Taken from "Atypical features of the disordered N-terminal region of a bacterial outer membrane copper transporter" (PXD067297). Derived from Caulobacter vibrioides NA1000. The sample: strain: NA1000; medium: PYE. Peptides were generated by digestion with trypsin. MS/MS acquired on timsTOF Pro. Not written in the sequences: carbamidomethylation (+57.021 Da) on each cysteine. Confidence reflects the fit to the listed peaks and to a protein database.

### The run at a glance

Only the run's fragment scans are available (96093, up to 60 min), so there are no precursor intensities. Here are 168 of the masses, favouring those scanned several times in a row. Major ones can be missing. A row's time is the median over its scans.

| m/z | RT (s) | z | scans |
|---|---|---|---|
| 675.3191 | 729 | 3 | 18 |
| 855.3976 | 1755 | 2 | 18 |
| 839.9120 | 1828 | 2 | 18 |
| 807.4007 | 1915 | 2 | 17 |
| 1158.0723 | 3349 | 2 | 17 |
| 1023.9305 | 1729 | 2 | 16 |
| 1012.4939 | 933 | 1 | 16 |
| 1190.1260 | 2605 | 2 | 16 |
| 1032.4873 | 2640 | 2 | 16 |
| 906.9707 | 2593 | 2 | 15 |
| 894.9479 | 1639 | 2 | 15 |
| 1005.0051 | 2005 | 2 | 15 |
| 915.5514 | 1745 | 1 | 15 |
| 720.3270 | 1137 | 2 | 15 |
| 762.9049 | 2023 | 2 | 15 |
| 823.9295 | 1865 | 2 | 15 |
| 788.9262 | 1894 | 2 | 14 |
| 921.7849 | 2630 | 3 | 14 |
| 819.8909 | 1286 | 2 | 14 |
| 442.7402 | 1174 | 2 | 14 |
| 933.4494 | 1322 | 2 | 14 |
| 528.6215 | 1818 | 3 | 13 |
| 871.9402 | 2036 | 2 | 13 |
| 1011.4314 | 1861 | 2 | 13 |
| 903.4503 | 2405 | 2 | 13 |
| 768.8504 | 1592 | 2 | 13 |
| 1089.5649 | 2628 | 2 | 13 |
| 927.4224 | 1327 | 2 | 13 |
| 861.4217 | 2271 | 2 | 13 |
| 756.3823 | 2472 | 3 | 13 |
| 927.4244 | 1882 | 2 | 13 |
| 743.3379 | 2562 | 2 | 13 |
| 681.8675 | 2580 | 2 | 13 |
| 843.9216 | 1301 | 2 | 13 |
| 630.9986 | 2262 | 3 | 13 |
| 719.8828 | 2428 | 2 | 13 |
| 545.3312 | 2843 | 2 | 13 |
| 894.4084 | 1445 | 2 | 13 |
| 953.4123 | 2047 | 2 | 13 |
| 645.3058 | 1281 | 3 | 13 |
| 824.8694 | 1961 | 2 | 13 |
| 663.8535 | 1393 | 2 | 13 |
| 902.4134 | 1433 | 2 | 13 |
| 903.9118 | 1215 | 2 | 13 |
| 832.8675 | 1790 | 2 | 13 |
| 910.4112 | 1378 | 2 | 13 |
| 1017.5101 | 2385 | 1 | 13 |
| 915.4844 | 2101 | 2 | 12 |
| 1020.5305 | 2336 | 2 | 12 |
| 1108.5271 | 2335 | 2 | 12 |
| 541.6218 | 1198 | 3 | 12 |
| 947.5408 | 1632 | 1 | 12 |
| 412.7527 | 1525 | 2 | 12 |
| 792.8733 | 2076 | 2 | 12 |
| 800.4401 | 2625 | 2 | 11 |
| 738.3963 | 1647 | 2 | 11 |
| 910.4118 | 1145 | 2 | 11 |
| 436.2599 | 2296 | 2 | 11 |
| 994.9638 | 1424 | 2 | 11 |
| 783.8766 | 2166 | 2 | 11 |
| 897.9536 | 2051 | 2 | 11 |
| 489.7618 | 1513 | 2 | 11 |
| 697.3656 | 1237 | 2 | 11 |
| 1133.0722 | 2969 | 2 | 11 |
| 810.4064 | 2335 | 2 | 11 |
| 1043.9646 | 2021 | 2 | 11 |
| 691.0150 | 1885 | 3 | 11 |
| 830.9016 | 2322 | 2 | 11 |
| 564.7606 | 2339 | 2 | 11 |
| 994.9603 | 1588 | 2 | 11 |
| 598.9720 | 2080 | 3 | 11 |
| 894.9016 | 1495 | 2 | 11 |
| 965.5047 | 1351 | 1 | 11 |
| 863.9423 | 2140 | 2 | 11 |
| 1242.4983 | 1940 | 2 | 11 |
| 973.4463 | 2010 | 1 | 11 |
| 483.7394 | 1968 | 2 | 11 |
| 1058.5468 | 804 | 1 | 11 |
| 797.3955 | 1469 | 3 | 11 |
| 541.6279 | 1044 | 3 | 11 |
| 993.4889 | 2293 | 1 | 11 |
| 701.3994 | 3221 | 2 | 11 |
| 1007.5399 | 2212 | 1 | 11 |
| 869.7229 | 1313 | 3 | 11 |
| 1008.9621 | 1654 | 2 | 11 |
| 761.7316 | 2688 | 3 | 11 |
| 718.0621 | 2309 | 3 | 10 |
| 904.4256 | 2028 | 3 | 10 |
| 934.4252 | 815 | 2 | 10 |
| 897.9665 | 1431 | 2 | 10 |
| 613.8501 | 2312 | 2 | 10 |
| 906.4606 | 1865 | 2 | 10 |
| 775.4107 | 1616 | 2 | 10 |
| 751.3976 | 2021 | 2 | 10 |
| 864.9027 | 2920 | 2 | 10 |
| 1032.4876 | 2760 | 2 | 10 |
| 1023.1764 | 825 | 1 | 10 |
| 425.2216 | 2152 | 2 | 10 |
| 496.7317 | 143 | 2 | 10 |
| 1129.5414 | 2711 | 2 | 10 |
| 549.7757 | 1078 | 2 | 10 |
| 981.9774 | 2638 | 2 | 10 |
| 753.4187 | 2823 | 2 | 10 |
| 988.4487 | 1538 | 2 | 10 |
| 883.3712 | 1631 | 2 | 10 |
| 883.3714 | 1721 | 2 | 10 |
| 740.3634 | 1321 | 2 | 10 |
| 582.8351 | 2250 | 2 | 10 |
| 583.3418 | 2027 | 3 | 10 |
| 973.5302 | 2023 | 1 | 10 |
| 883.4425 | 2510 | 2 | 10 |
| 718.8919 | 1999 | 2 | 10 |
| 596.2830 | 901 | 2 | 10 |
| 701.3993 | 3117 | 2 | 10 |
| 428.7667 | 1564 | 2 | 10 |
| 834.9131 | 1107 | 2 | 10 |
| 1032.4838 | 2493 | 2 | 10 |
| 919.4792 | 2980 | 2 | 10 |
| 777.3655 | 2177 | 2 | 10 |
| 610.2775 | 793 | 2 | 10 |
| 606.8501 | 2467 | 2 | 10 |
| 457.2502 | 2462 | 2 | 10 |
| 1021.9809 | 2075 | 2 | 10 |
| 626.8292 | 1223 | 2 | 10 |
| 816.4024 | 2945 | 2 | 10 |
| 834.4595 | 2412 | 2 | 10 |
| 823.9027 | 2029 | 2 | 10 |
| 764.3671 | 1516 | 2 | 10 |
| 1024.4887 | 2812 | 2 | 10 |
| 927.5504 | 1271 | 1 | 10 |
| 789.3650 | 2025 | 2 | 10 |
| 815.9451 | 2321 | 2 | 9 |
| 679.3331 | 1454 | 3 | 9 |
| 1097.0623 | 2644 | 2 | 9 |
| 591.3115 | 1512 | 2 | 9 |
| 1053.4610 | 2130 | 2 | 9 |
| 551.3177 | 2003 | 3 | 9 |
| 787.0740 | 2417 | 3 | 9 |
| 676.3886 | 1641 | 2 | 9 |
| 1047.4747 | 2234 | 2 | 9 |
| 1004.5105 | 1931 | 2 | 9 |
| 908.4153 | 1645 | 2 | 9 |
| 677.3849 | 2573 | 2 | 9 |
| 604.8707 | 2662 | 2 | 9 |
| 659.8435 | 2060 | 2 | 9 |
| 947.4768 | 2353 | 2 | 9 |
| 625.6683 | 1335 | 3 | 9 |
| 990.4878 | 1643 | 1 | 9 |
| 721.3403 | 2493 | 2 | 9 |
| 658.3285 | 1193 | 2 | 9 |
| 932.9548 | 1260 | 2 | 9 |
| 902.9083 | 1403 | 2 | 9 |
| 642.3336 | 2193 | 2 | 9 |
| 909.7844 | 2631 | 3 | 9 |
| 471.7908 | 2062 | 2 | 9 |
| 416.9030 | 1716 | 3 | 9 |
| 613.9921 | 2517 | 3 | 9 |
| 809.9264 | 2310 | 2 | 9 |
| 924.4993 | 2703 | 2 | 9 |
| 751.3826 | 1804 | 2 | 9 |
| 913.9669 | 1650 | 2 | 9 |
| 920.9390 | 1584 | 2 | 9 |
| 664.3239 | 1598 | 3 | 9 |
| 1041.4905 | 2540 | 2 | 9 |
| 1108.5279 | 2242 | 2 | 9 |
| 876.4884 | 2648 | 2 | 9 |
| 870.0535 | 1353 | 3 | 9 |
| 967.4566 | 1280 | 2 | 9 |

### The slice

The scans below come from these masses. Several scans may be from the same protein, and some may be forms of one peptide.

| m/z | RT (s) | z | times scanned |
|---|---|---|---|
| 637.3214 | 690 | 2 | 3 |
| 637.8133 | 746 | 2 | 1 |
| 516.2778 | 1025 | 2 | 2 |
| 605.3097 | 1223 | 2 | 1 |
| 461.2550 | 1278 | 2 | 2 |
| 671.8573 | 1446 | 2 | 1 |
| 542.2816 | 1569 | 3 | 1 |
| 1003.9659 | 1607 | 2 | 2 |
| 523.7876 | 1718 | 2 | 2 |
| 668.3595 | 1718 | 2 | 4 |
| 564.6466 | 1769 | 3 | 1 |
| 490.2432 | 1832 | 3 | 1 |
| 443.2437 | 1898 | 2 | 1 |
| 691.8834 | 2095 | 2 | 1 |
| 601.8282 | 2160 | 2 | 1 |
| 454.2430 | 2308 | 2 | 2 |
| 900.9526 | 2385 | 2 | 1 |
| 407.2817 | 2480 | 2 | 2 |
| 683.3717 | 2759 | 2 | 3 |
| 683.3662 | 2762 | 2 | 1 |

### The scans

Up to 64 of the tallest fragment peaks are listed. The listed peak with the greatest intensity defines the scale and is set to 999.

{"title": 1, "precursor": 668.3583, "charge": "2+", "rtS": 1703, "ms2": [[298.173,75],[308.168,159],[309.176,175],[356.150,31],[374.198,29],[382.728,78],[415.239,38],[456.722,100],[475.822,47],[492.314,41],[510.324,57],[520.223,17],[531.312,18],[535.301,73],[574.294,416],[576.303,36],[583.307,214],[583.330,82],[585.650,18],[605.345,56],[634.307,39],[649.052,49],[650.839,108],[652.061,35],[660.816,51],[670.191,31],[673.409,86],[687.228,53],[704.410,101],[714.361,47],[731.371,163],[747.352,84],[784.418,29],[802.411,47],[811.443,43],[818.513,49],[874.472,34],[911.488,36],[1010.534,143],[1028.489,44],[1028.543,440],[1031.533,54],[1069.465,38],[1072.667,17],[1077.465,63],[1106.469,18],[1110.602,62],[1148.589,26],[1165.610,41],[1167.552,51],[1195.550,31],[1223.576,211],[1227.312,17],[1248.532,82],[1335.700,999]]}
What each peak is: y3+ at 356.150, y6+ at 731.371, y9+ at 1028.543, y10+ at 1165.610, y10++ at 583.307, b3+ at 308.168, b6+ at 605.345, b7+ at 704.410, y9-H2O+ at 1010.534, y10-H2O++ at 574.294, precursor+ at 1335.700
Candidate: AVHPTVVLYEAH
Certainty: 60%
Also possible: nothing close
Source protein: N-formylglutamate deformylase (CCNA_01009, A0A0H3C694), if the peptide is right

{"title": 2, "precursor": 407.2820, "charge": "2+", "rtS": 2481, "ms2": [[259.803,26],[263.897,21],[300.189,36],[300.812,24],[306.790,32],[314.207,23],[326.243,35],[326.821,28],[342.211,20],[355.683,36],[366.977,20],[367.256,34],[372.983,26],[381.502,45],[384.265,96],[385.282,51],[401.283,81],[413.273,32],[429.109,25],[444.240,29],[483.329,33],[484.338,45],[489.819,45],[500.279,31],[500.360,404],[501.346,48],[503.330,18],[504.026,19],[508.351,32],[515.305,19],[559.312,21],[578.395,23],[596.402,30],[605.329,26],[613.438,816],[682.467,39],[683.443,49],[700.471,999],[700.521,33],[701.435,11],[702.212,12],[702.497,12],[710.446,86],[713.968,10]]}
What each peak is: y3+ at 401.283, y4+ at 500.360, y5+ at 613.438, y6+ at 700.471, b3+ at 314.207, b4+ at 413.273, y3-NH3+ at 384.265, y4-NH3+ at 483.329, y6-H2O+ at 682.467, y6-NH3+ at 683.443, b5-H2O+ at 508.351, a4+ at 385.282, SIV internal at 300.189, IVL internal at 326.243
Candidate: ISIVLLR
Certainty: 98%
Also possible: nothing close
Source protein: Chemotaxis motB protein (CCNA_01644, A0A0H3C8L1)

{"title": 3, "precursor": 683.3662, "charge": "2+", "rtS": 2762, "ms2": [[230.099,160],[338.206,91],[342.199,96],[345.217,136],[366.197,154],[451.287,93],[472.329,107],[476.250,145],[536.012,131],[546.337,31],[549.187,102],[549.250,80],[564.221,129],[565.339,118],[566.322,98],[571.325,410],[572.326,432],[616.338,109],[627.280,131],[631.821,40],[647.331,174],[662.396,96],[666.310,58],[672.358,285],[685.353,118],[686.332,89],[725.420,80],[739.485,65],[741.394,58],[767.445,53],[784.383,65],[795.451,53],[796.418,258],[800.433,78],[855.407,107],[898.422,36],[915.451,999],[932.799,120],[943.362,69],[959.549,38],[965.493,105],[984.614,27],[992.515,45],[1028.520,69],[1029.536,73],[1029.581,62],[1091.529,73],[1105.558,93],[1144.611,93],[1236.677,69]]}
What each peak is: y5+ at 571.325, y6+ at 672.358, y7+ at 800.433, y8+ at 915.451, y9+ at 1028.520, b3+ at 338.206, b4+ at 451.287, b5+ at 566.322, y8-NH3+ at 898.422, y11-H2O+ at 1236.677, LID internal at 342.199
Candidate: [-17.0265]-QILIDQTPEGLR
Certainty: 90%
Also possible: nothing close
Source protein: Chemotaxis motB protein (CCNA_01644, A0A0H3C8L1)

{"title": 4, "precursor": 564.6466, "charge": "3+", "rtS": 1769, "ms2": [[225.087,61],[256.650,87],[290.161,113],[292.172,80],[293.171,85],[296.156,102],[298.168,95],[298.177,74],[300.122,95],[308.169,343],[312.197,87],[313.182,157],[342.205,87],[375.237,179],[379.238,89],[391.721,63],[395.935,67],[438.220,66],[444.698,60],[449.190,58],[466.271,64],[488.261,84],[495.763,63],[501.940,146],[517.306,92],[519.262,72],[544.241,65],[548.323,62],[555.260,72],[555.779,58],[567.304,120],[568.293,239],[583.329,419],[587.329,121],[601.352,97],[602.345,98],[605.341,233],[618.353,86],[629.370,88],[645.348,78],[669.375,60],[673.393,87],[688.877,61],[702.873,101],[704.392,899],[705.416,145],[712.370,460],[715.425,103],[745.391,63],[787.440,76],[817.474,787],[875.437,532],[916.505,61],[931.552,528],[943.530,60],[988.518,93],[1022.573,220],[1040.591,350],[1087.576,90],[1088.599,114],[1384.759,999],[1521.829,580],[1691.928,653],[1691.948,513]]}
What each peak is: y3+ at 375.237, y4++ at 256.650, y5+ at 583.329, y5++ at 292.172, y6+ at 712.370, y7+ at 875.437, y7++ at 438.220, y8+ at 988.518, y9+ at 1087.576, y12+ at 1384.759, y13+ at 1521.829, b3+ at 308.169, b6+ at 605.341, b13++ at 702.873, b3-H2O+ at 290.161, b5-H2O+ at 488.261, b6-H2O+ at 587.329, precursor+ at 1691.928, PTV internal at 298.177, PTVVLY internal at 673.393
Candidate: AVHPTVVLYEAHSIR
Certainty: 99%
Also possible: nothing close
Source protein: N-formylglutamate deformylase (CCNA_01009, A0A0H3C694)

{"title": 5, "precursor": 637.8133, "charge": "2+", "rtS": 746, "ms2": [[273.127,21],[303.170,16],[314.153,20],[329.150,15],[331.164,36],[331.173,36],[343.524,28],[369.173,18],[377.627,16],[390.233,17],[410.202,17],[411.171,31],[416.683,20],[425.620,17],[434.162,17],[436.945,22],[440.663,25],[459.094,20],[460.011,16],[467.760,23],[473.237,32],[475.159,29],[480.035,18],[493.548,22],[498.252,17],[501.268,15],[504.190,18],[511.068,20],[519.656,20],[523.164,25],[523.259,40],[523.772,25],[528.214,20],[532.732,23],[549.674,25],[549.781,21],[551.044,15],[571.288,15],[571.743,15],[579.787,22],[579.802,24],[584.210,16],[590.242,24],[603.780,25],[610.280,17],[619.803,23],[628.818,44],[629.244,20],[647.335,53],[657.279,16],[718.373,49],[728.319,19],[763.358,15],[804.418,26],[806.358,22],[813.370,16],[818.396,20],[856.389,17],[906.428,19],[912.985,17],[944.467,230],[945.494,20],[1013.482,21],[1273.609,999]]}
What each peak is: y4+ at 390.233, y7+ at 647.335, y8+ at 718.373, y10+ at 944.467, y11++ at 523.259, b4+ at 331.164, y5-H2O+ at 501.268, b5-H2O+ at 410.202, b7-H2O+ at 610.280
Candidate: TGATPEAAGQ[+0.9840]ATAK
Certainty: 70%
Also possible: nothing close
Source protein: DUF1318 domain-containing protein (CCNA_03667, A0A0H3CDZ2), if the peptide is right

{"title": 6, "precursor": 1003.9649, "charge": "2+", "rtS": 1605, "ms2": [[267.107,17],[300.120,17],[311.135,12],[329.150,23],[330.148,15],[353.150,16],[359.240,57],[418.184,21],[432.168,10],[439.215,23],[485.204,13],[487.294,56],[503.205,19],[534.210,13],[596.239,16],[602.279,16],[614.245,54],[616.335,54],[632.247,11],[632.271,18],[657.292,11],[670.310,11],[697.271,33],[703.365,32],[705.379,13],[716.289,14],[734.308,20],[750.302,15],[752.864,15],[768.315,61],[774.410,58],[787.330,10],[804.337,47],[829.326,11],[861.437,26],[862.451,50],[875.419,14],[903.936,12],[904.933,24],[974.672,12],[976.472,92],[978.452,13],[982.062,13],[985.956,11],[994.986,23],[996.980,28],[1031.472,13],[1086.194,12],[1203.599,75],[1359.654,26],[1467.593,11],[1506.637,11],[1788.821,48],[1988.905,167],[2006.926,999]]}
What each peak is: y3+ at 359.240, y4+ at 487.294, y5+ at 616.335, y6+ at 703.365, y7+ at 774.410, y8+ at 861.437, y9+ at 976.472, y11+ at 1203.599, y14++ at 752.864, y17++ at 903.936, b3+ at 329.150, b5+ at 503.205, b6+ at 632.247, b8+ at 804.337, b10+ at 1031.472, y17-H2O+ at 1788.821, b3-H2O+ at 311.135, b5-H2O+ at 485.204, b6-H2O+ at 614.245, precursor+ at 2006.926
Candidate: EAQSSETANLDSASEQALR
Certainty: 99%
Also possible: nothing close
Source protein: Chemotaxis motB protein (CCNA_01644, A0A0H3C8L1)

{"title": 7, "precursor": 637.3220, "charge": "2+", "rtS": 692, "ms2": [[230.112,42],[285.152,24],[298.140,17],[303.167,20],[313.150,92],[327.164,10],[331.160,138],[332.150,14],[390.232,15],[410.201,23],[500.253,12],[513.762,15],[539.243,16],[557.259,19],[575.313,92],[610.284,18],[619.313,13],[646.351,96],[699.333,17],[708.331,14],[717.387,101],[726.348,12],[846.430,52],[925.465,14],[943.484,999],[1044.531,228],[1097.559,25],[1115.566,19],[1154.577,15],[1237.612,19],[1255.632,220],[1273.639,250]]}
What each peak is: y4+ at 390.232, y6+ at 575.313, y7+ at 646.351, y8+ at 717.387, y9+ at 846.430, y10+ at 943.484, y11+ at 1044.531, y12+ at 1115.566, b3+ at 230.112, b4+ at 331.160, b6+ at 557.259, b8+ at 699.333, y10-H2O+ at 925.465, y11-H2O++ at 513.762, y12-H2O+ at 1097.559, y13-H2O+ at 1154.577, b4-H2O+ at 313.150, b5-H2O+ at 410.201, b6-H2O+ at 539.243, b7-H2O+ at 610.284, a4+ at 303.167, precursor+ at 1273.639, PEA internal at 298.140, GATP internal at 327.164
Candidate: TGATPEAAGQATAK
Certainty: 99%
Also possible: nothing close
Source protein: DUF1318 domain-containing protein (CCNA_03667, A0A0H3CDZ2)

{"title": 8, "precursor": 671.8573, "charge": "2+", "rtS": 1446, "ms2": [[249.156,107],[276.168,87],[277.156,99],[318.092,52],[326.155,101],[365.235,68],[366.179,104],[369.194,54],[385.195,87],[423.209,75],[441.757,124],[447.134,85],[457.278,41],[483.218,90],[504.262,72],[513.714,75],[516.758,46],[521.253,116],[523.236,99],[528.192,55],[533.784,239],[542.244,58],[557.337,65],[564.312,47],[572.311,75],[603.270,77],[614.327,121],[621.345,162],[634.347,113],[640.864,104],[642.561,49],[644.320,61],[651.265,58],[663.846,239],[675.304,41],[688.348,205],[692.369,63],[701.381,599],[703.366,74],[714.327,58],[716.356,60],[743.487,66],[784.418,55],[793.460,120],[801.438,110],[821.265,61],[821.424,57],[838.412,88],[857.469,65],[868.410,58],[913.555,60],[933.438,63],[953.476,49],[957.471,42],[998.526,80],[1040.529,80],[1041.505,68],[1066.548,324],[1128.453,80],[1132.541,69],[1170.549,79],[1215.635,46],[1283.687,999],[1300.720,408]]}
What each peak is: y7+ at 701.381, y9+ at 953.476, y10+ at 1066.548, y10++ at 533.784, b2+ at 277.156, b7+ at 868.410, y5-H2O+ at 457.278, y8-NH3+ at 821.424, a2+ at 249.156, LDH internal at 366.179
Candidate: YILDHPETVAGK
Certainty: 90%
Also possible: nothing close
Source protein: Ribosomal protein L11 methyltransferase (CCNA_03536, A0A0H3CDC4)

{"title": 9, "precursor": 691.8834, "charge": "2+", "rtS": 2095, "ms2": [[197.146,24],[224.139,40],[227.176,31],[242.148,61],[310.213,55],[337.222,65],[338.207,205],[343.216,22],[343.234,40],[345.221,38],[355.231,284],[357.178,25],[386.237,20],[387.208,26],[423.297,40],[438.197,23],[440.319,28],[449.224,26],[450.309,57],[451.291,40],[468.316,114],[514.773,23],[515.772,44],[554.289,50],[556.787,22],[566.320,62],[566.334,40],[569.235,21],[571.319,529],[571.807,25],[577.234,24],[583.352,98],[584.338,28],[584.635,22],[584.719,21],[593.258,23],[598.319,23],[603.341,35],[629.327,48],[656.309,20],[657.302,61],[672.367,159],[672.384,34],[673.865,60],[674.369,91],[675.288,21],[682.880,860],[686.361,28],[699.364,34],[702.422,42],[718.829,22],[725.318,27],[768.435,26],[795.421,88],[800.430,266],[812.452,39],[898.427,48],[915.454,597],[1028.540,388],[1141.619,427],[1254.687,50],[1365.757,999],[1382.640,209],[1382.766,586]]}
Compared with scan 3, this peptide measures about 17.03 Da heavier. The peaks in common include scan 3's y5+, y6+, y7+, y8+ and y9+. Moved by the same mass: scan 3's b3+ to 355.231, b4+ to 468.316, b5+ to 583.352.
What each peak is: y3+ at 345.221, y5+ at 571.319, y6+ at 672.367, y7+ at 800.430, y8+ at 915.454, y9+ at 1028.540, y9++ at 514.773, y10+ at 1141.619, y11+ at 1254.687, b2+ at 242.148, b3+ at 355.231, b4+ at 468.316, b5+ at 583.352, b7+ at 812.452, y5-NH3+ at 554.289, y8-NH3+ at 898.427, y8-H2O++ at 449.224, b2-H2O+ at 224.139, b3-H2O+ at 337.222, b3-NH3+ at 338.207, b4-H2O+ at 450.309, b4-NH3+ at 451.291, b5-NH3+ at 566.320, b7-NH3+ at 795.421, precursor-H2O++ at 682.880, precursor+ at 1382.766, IL internal at 227.176, IDQ internal at 357.178
Candidate: QILIDQTPEGLR
Certainty: 99%
Also possible: nothing close
Source protein: Chemotaxis motB protein (CCNA_01644, A0A0H3C8L1)

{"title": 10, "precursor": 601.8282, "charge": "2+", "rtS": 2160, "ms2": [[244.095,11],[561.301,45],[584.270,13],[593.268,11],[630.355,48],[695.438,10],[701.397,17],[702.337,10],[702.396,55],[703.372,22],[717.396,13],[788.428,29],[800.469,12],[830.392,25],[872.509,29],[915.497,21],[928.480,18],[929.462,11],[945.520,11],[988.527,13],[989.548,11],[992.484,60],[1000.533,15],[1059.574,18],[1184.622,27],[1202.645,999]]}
What each peak is: y6+ at 800.469, y7+ at 915.497, b5+ at 702.337, b6+ at 830.392, b7+ at 929.462, precursor+ at 1202.645
Candidate: MRDWLQVVR
Certainty: 90%
Also possible: nothing close
Source protein: N-formylglutamate deformylase (CCNA_01009, A0A0H3C694)

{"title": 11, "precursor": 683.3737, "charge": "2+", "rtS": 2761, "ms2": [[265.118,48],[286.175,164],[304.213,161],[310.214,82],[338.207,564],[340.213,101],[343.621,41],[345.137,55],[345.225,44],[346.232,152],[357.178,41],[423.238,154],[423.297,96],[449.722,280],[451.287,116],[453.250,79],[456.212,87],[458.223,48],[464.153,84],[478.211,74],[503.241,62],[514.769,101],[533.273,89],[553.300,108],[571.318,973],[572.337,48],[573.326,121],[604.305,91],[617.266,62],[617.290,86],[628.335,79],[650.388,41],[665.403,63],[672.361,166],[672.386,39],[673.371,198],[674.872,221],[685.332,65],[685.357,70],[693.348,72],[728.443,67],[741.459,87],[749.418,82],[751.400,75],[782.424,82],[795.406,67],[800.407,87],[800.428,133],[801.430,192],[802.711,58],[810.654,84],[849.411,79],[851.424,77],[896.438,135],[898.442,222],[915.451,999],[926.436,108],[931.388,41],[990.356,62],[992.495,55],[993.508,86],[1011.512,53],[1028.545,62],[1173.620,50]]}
Same precursor as scan 3 and at about the same time. Shared peaks include scan 3's b3+, b4+, y5+, y6+, y7+ and y8+.
What each peak is: y3+ at 345.225, y5+ at 571.318, y6+ at 672.361, y7+ at 800.428, y8+ at 915.451, y8++ at 458.223, y9+ at 1028.545, y9++ at 514.769, b3+ at 338.207, b4+ at 451.287, y5-H2O+ at 553.300, y7-H2O+ at 782.424, y8-NH3+ at 898.442, y8-NH3++ at 449.722, y9-NH3+ at 1011.512, b11-H2O+ at 1173.620, a3+ at 310.214, a4+ at 423.297, precursor-NH3++ at 674.872, DQT internal at 345.137, IDQ internal at 357.178
Candidate: [-17.0265]-QILIDQTPEGLR
Certainty: 99%
Also possible: nothing close
Source protein: Chemotaxis motB protein (CCNA_01644, A0A0H3C8L1)

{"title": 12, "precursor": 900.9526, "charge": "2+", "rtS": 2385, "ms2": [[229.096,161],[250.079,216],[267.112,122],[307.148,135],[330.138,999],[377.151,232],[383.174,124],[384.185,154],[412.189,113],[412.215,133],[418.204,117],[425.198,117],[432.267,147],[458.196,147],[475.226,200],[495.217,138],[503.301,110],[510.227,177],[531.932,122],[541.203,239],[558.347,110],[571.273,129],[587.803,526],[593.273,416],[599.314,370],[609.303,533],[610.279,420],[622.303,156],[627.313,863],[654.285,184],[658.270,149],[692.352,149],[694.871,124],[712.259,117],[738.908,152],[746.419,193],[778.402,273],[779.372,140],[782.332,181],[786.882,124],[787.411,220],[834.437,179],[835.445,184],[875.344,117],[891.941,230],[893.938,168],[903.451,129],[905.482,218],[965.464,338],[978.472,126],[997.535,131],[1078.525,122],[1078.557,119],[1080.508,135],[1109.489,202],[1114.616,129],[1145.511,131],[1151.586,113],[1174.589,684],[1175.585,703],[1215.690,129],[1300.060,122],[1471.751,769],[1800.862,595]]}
What each peak is: none made
Candidate: not identified

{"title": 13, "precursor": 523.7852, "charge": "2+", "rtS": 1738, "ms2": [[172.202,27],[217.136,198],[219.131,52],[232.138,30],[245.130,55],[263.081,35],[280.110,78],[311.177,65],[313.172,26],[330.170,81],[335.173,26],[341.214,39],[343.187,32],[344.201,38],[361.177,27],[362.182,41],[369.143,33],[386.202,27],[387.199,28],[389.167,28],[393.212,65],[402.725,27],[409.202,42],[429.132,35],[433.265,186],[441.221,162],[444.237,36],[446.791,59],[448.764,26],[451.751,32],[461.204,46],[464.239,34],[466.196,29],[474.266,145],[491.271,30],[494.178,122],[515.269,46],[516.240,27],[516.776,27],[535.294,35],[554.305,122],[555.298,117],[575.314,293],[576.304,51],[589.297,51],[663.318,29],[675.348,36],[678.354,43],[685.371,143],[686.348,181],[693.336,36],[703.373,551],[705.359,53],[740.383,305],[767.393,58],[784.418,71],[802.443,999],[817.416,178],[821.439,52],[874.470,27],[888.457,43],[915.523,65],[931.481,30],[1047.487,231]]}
What each peak is: y2+ at 232.138, y3+ at 361.177, y4+ at 474.266, y5+ at 575.314, y6+ at 703.373, y7+ at 802.443, y8+ at 915.523, b2+ at 245.130, b3+ at 344.201, y6-H2O+ at 685.371, y6-NH3+ at 686.348, y6-H2O++ at 343.187, y7-H2O+ at 784.418, y7-NH3++ at 393.212, b5-H2O+ at 555.298, a2+ at 217.136, precursor-NH3++ at 515.269
Candidate: MIVQTLEGR
Certainty: 99%
Also possible: nothing close
Source protein: Ribosomal protein L11 methyltransferase (CCNA_03536, A0A0H3CDC4)

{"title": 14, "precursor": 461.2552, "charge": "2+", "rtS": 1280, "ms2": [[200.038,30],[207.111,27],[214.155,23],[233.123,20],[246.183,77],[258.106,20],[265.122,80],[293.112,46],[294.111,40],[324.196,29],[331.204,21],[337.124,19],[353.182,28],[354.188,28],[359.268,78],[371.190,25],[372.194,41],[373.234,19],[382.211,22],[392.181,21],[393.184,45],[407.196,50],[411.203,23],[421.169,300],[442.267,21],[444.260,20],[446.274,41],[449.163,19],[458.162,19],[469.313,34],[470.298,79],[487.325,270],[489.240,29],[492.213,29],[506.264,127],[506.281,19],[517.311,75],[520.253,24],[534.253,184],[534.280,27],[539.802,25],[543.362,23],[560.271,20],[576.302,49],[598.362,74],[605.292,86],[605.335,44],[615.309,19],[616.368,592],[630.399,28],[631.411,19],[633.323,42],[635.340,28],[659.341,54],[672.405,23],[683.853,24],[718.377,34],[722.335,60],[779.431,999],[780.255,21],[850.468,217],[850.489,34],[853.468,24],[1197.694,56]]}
What each peak is: y2+ at 246.183, y3+ at 359.268, y4+ at 487.325, y5+ at 616.368, y6+ at 779.431, y7+ at 850.468, y4-H2O+ at 469.313, y4-NH3+ at 470.298, y5-H2O+ at 598.362, YE internal at 293.112, AYEQ internal at 492.213, YEQI internal at 534.253
Candidate: AAYEQIVK
Certainty: 90%
Also possible: nothing close

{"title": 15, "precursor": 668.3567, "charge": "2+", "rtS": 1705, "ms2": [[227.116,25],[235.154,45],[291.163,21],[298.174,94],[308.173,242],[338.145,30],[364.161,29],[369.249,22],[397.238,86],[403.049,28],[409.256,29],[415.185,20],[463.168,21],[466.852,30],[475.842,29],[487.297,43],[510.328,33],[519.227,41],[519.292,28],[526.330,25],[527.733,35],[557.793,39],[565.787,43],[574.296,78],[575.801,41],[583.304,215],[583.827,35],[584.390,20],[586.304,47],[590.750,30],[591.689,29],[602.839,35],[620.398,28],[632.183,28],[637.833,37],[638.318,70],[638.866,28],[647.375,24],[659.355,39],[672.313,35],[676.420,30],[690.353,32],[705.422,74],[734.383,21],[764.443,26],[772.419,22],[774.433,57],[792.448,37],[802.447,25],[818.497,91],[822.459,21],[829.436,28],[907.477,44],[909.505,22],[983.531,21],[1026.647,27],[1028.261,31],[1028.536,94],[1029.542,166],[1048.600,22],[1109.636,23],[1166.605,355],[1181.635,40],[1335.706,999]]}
What each peak is: none made
Candidate: no confident match

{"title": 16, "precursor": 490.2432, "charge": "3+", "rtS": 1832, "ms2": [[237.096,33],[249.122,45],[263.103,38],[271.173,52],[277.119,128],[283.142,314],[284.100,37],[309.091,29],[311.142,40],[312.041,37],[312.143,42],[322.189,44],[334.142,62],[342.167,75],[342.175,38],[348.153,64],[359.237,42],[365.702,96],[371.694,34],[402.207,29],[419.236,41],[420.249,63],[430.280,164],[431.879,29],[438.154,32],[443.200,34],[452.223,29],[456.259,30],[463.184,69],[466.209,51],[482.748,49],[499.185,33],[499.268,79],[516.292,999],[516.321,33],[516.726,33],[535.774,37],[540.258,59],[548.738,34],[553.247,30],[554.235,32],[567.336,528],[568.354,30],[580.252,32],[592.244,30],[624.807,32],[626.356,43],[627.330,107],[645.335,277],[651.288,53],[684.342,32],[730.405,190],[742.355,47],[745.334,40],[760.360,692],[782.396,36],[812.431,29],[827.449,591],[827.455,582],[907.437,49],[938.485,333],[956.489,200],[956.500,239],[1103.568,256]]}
What each peak is: y3+ at 359.237, y4+ at 430.280, y5+ at 567.336, y6+ at 730.405, y6++ at 365.702, y7+ at 827.455, y8+ at 956.500, y9+ at 1103.568, y11++ at 684.342, y2-NH3+ at 271.173, y8-H2O+ at 938.485, y10-H2O++ at 624.807, b3-H2O+ at 348.153, PYHAA internal at 540.258
Candidate: TTYFEPYHAALR
Certainty: 99%
Also possible: nothing close
Source protein: N-formylglutamate deformylase (CCNA_01009, A0A0H3C694)
Probably co-isolated: AFDEPPFR (2+, m/z 489.74): y2+ at 322.189, b3+ at 334.142, b4+ at 463.184, y4+ at 516.292, y5+ at 645.335, y7+ at 907.437

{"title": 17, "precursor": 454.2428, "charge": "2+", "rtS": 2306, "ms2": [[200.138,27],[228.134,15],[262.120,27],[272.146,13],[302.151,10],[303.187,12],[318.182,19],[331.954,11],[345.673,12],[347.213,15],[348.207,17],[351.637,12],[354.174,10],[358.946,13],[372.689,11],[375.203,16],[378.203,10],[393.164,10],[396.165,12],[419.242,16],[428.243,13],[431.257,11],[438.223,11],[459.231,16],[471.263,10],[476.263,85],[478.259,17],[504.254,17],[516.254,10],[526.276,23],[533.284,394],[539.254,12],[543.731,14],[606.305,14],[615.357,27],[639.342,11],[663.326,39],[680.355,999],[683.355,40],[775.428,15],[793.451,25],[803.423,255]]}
What each peak is: y3+ at 419.242, y4+ at 533.284, y5+ at 680.355, b3+ at 228.134, b4+ at 375.203, y4-NH3+ at 516.254, y5-NH3+ at 663.326, a3+ at 200.138, FN internal at 262.120
Candidate: AVGFNMLR
Certainty: 75%
Also possible: nothing close
Source protein: DUF2219 domain-containing protein (CA606_16795, A0A290MPA9), if the peptide is right

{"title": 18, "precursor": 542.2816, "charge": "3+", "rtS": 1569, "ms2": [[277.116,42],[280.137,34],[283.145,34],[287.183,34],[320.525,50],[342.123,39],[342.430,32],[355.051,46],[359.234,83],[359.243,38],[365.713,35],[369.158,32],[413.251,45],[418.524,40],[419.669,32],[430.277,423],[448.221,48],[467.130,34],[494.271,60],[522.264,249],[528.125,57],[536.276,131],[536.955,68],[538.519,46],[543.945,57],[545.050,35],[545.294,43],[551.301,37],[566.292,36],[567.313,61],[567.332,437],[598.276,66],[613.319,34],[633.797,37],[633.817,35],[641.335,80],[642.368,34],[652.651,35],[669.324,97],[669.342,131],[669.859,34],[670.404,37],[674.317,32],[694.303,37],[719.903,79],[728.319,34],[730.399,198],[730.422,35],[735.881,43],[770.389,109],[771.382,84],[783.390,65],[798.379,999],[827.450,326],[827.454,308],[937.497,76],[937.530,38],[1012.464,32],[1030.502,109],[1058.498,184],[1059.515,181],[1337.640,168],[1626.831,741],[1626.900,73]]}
Compared with scan 16, this peptide measures about 156.12 Da heavier. Shared peaks include that scan's y3+, y4+, y5+, y6+ and y7+.
What each peak is: y3+ at 359.243, y4+ at 430.277, y5+ at 567.332, y6+ at 730.399, y7+ at 827.454, y10++ at 633.817, b4+ at 522.264, b5+ at 669.342, b6+ at 798.379, b7++ at 448.221, b8+ at 1058.498, b9++ at 598.276, b10++ at 633.797, b11+ at 1337.640, b11++ at 669.324, y4-NH3+ at 413.251, a4+ at 494.271, a6+ at 770.389, a8+ at 1030.502, precursor-H2O+++ at 536.276, FE internal at 277.116
Candidate: RTTYFEPYHAALR
Certainty: 99%
Also possible: nothing close
Source protein: N-formylglutamate deformylase (CCNA_01009, A0A0H3C694)

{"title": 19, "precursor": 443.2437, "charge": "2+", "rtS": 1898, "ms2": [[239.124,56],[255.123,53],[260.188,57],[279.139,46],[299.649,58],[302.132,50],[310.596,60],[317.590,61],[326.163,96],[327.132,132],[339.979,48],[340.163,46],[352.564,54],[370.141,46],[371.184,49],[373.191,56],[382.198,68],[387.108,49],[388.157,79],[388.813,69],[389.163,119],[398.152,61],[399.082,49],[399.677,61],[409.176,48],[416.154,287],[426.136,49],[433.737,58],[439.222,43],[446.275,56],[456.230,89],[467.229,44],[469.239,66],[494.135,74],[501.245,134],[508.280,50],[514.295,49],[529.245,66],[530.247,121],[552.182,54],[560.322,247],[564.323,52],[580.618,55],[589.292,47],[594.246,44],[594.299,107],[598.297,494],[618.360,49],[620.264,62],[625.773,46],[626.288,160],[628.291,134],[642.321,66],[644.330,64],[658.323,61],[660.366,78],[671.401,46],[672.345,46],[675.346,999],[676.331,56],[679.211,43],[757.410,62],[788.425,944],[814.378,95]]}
What each peak is: y3+ at 446.275, y5+ at 560.322, y6+ at 675.346, y7+ at 788.425, b6+ at 626.288, y6-NH3+ at 658.323, a6+ at 598.297, DGGW internal at 416.154
Candidate: PLDGGWIK
Certainty: 99%
Also possible: nothing close
Source protein: DUF1318 domain-containing protein (CCNA_03667, A0A0H3CDZ2)

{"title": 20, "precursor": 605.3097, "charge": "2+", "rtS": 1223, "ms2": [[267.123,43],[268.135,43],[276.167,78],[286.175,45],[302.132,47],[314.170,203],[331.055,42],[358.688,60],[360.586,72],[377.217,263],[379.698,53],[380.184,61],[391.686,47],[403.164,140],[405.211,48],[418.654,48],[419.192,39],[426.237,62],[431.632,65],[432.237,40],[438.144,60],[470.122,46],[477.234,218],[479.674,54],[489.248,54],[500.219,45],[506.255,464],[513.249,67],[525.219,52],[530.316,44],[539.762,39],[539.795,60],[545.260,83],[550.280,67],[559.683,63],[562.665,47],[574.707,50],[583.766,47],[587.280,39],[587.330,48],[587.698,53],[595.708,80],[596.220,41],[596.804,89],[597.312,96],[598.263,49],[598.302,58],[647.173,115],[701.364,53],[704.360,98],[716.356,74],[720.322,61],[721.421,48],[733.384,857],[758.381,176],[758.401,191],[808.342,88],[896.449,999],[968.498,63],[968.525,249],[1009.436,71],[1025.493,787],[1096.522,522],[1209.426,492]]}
What each peak is: y2+ at 276.167, y3+ at 377.217, y4+ at 506.255, y6+ at 733.384, y7+ at 896.449, y8+ at 1025.493, y8++ at 513.249, y9+ at 1096.522, b3+ at 314.170, b4+ at 477.234, b6+ at 704.360, y6-NH3+ at 716.356, y6-NH3++ at 358.688, y9-H2O++ at 539.762, b5-H2O+ at 587.280, a3+ at 286.175, precursor-NH3++ at 596.804, precursor-NH3++ isotope at 597.312
Candidate: LAEYQVETTR
Certainty: 99%
Also possible: nothing close
Source protein: Ribosomal protein L11 methyltransferase (CCNA_03536, A0A0H3CDC4)

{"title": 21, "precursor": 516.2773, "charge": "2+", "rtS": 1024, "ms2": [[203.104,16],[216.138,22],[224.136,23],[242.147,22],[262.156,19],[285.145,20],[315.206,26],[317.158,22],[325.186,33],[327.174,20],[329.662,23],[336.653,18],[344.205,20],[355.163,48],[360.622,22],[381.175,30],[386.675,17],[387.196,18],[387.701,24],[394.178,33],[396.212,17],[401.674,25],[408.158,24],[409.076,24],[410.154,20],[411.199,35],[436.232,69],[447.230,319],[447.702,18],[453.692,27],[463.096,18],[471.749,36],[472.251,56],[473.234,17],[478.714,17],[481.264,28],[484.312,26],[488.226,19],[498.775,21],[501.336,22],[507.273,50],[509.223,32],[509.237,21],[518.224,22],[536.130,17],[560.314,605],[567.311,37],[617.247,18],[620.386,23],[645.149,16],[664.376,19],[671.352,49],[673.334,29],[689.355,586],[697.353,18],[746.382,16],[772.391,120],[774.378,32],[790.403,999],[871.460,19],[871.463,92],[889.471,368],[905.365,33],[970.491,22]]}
What each peak is: y4+ at 447.230, y5+ at 560.314, y6+ at 689.355, y7+ at 790.403, y8+ at 889.471, b3+ at 242.147, y6-H2O+ at 671.352, y7-H2O+ at 772.391, y7-NH3++ at 387.196, y8-H2O+ at 871.463, y8-H2O++ at 436.232, y9-H2O++ at 471.749, b3-H2O+ at 224.136, b4-H2O+ at 325.186, b6-H2O+ at 567.311, precursor-H2O++ at 507.273
Candidate: AAVTEINTGR
Certainty: 99%
Also possible: nothing close
Source protein: DUF1318 domain-containing protein (CCNA_03667, A0A0H3CDZ2)

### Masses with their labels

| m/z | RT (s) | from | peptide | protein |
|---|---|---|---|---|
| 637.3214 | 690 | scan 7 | TGATPEAAGQATAK | DUF1318 domain-containing protein (A0A0H3CDZ2) |
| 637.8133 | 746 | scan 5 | TGATPEAAGQ[+0.9840]ATAK (uncertain) | DUF1318 domain-containing protein (A0A0H3CDZ2), if the peptide is right |
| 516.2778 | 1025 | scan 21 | AAVTEINTGR | DUF1318 domain-containing protein (A0A0H3CDZ2) |
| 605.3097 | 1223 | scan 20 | LAEYQVETTR | Ribosomal protein L11 methyltransferase (A0A0H3CDC4) |
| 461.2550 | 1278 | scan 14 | AAYEQIVK | - |
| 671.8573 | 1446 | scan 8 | YILDHPETVAGK | Ribosomal protein L11 methyltransferase (A0A0H3CDC4) |
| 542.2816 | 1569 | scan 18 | RTTYFEPYHAALR | N-formylglutamate deformylase (A0A0H3C694) |
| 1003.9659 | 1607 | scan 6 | EAQSSETANLDSASEQALR | Chemotaxis motB protein (A0A0H3C8L1) |
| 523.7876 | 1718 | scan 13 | MIVQTLEGR | Ribosomal protein L11 methyltransferase (A0A0H3CDC4) |
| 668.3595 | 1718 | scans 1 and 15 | AVHPTVVLYEAH (uncertain) | N-formylglutamate deformylase (A0A0H3C694), if the peptide is right |
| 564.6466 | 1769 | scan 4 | AVHPTVVLYEAHSIR | N-formylglutamate deformylase (A0A0H3C694) |
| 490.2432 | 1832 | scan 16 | TTYFEPYHAALR | N-formylglutamate deformylase (A0A0H3C694) |
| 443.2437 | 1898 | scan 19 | PLDGGWIK | DUF1318 domain-containing protein (A0A0H3CDZ2) |
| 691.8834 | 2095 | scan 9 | QILIDQTPEGLR | Chemotaxis motB protein (A0A0H3C8L1) |
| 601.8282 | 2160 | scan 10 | MRDWLQVVR | N-formylglutamate deformylase (A0A0H3C694) |
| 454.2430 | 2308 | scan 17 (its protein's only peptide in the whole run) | AVGFNMLR (uncertain) | DUF2219 domain-containing protein (A0A290MPA9), if the peptide is right (rests on one peptide) |
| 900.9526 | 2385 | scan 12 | unassigned | - |
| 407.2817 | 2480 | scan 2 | ISIVLLR | Chemotaxis motB protein (A0A0H3C8L1) |
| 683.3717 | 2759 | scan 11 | [-17.0265]-QILIDQTPEGLR | Chemotaxis motB protein (A0A0H3C8L1) |
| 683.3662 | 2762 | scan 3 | [-17.0265]-QILIDQTPEGLR | Chemotaxis motB protein (A0A0H3C8L1) |

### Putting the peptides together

- Scans 2, 3, 6, 9 and 11: 3 peptides of Chemotaxis motB protein (CCNA_01644, A0A0H3C8L1). These scans cover residues 111-129, 163-174 and 283-289 of its 298 residues.
- Scans 4, 10, 16 and 18: 4 peptides of N-formylglutamate deformylase (CCNA_01009, A0A0H3C694). These scans cover residues 1-9, 117-129 and 137-151 of its 271 residues. Scan 1 may belong here too.
- Scans 7, 19 and 21: 3 peptides of DUF1318 domain-containing protein (CCNA_03667, A0A0H3CDZ2). These scans cover residues 63-72, 83-96 and 110-117 of its 118 residues. Scan 5 may belong here too.
- Scans 8, 13 and 20: 3 peptides of Ribosomal protein L11 methyltransferase (CCNA_03536, A0A0H3CDC4). These scans cover residues 1-9, 70-81 and 194-203 of its 219 residues.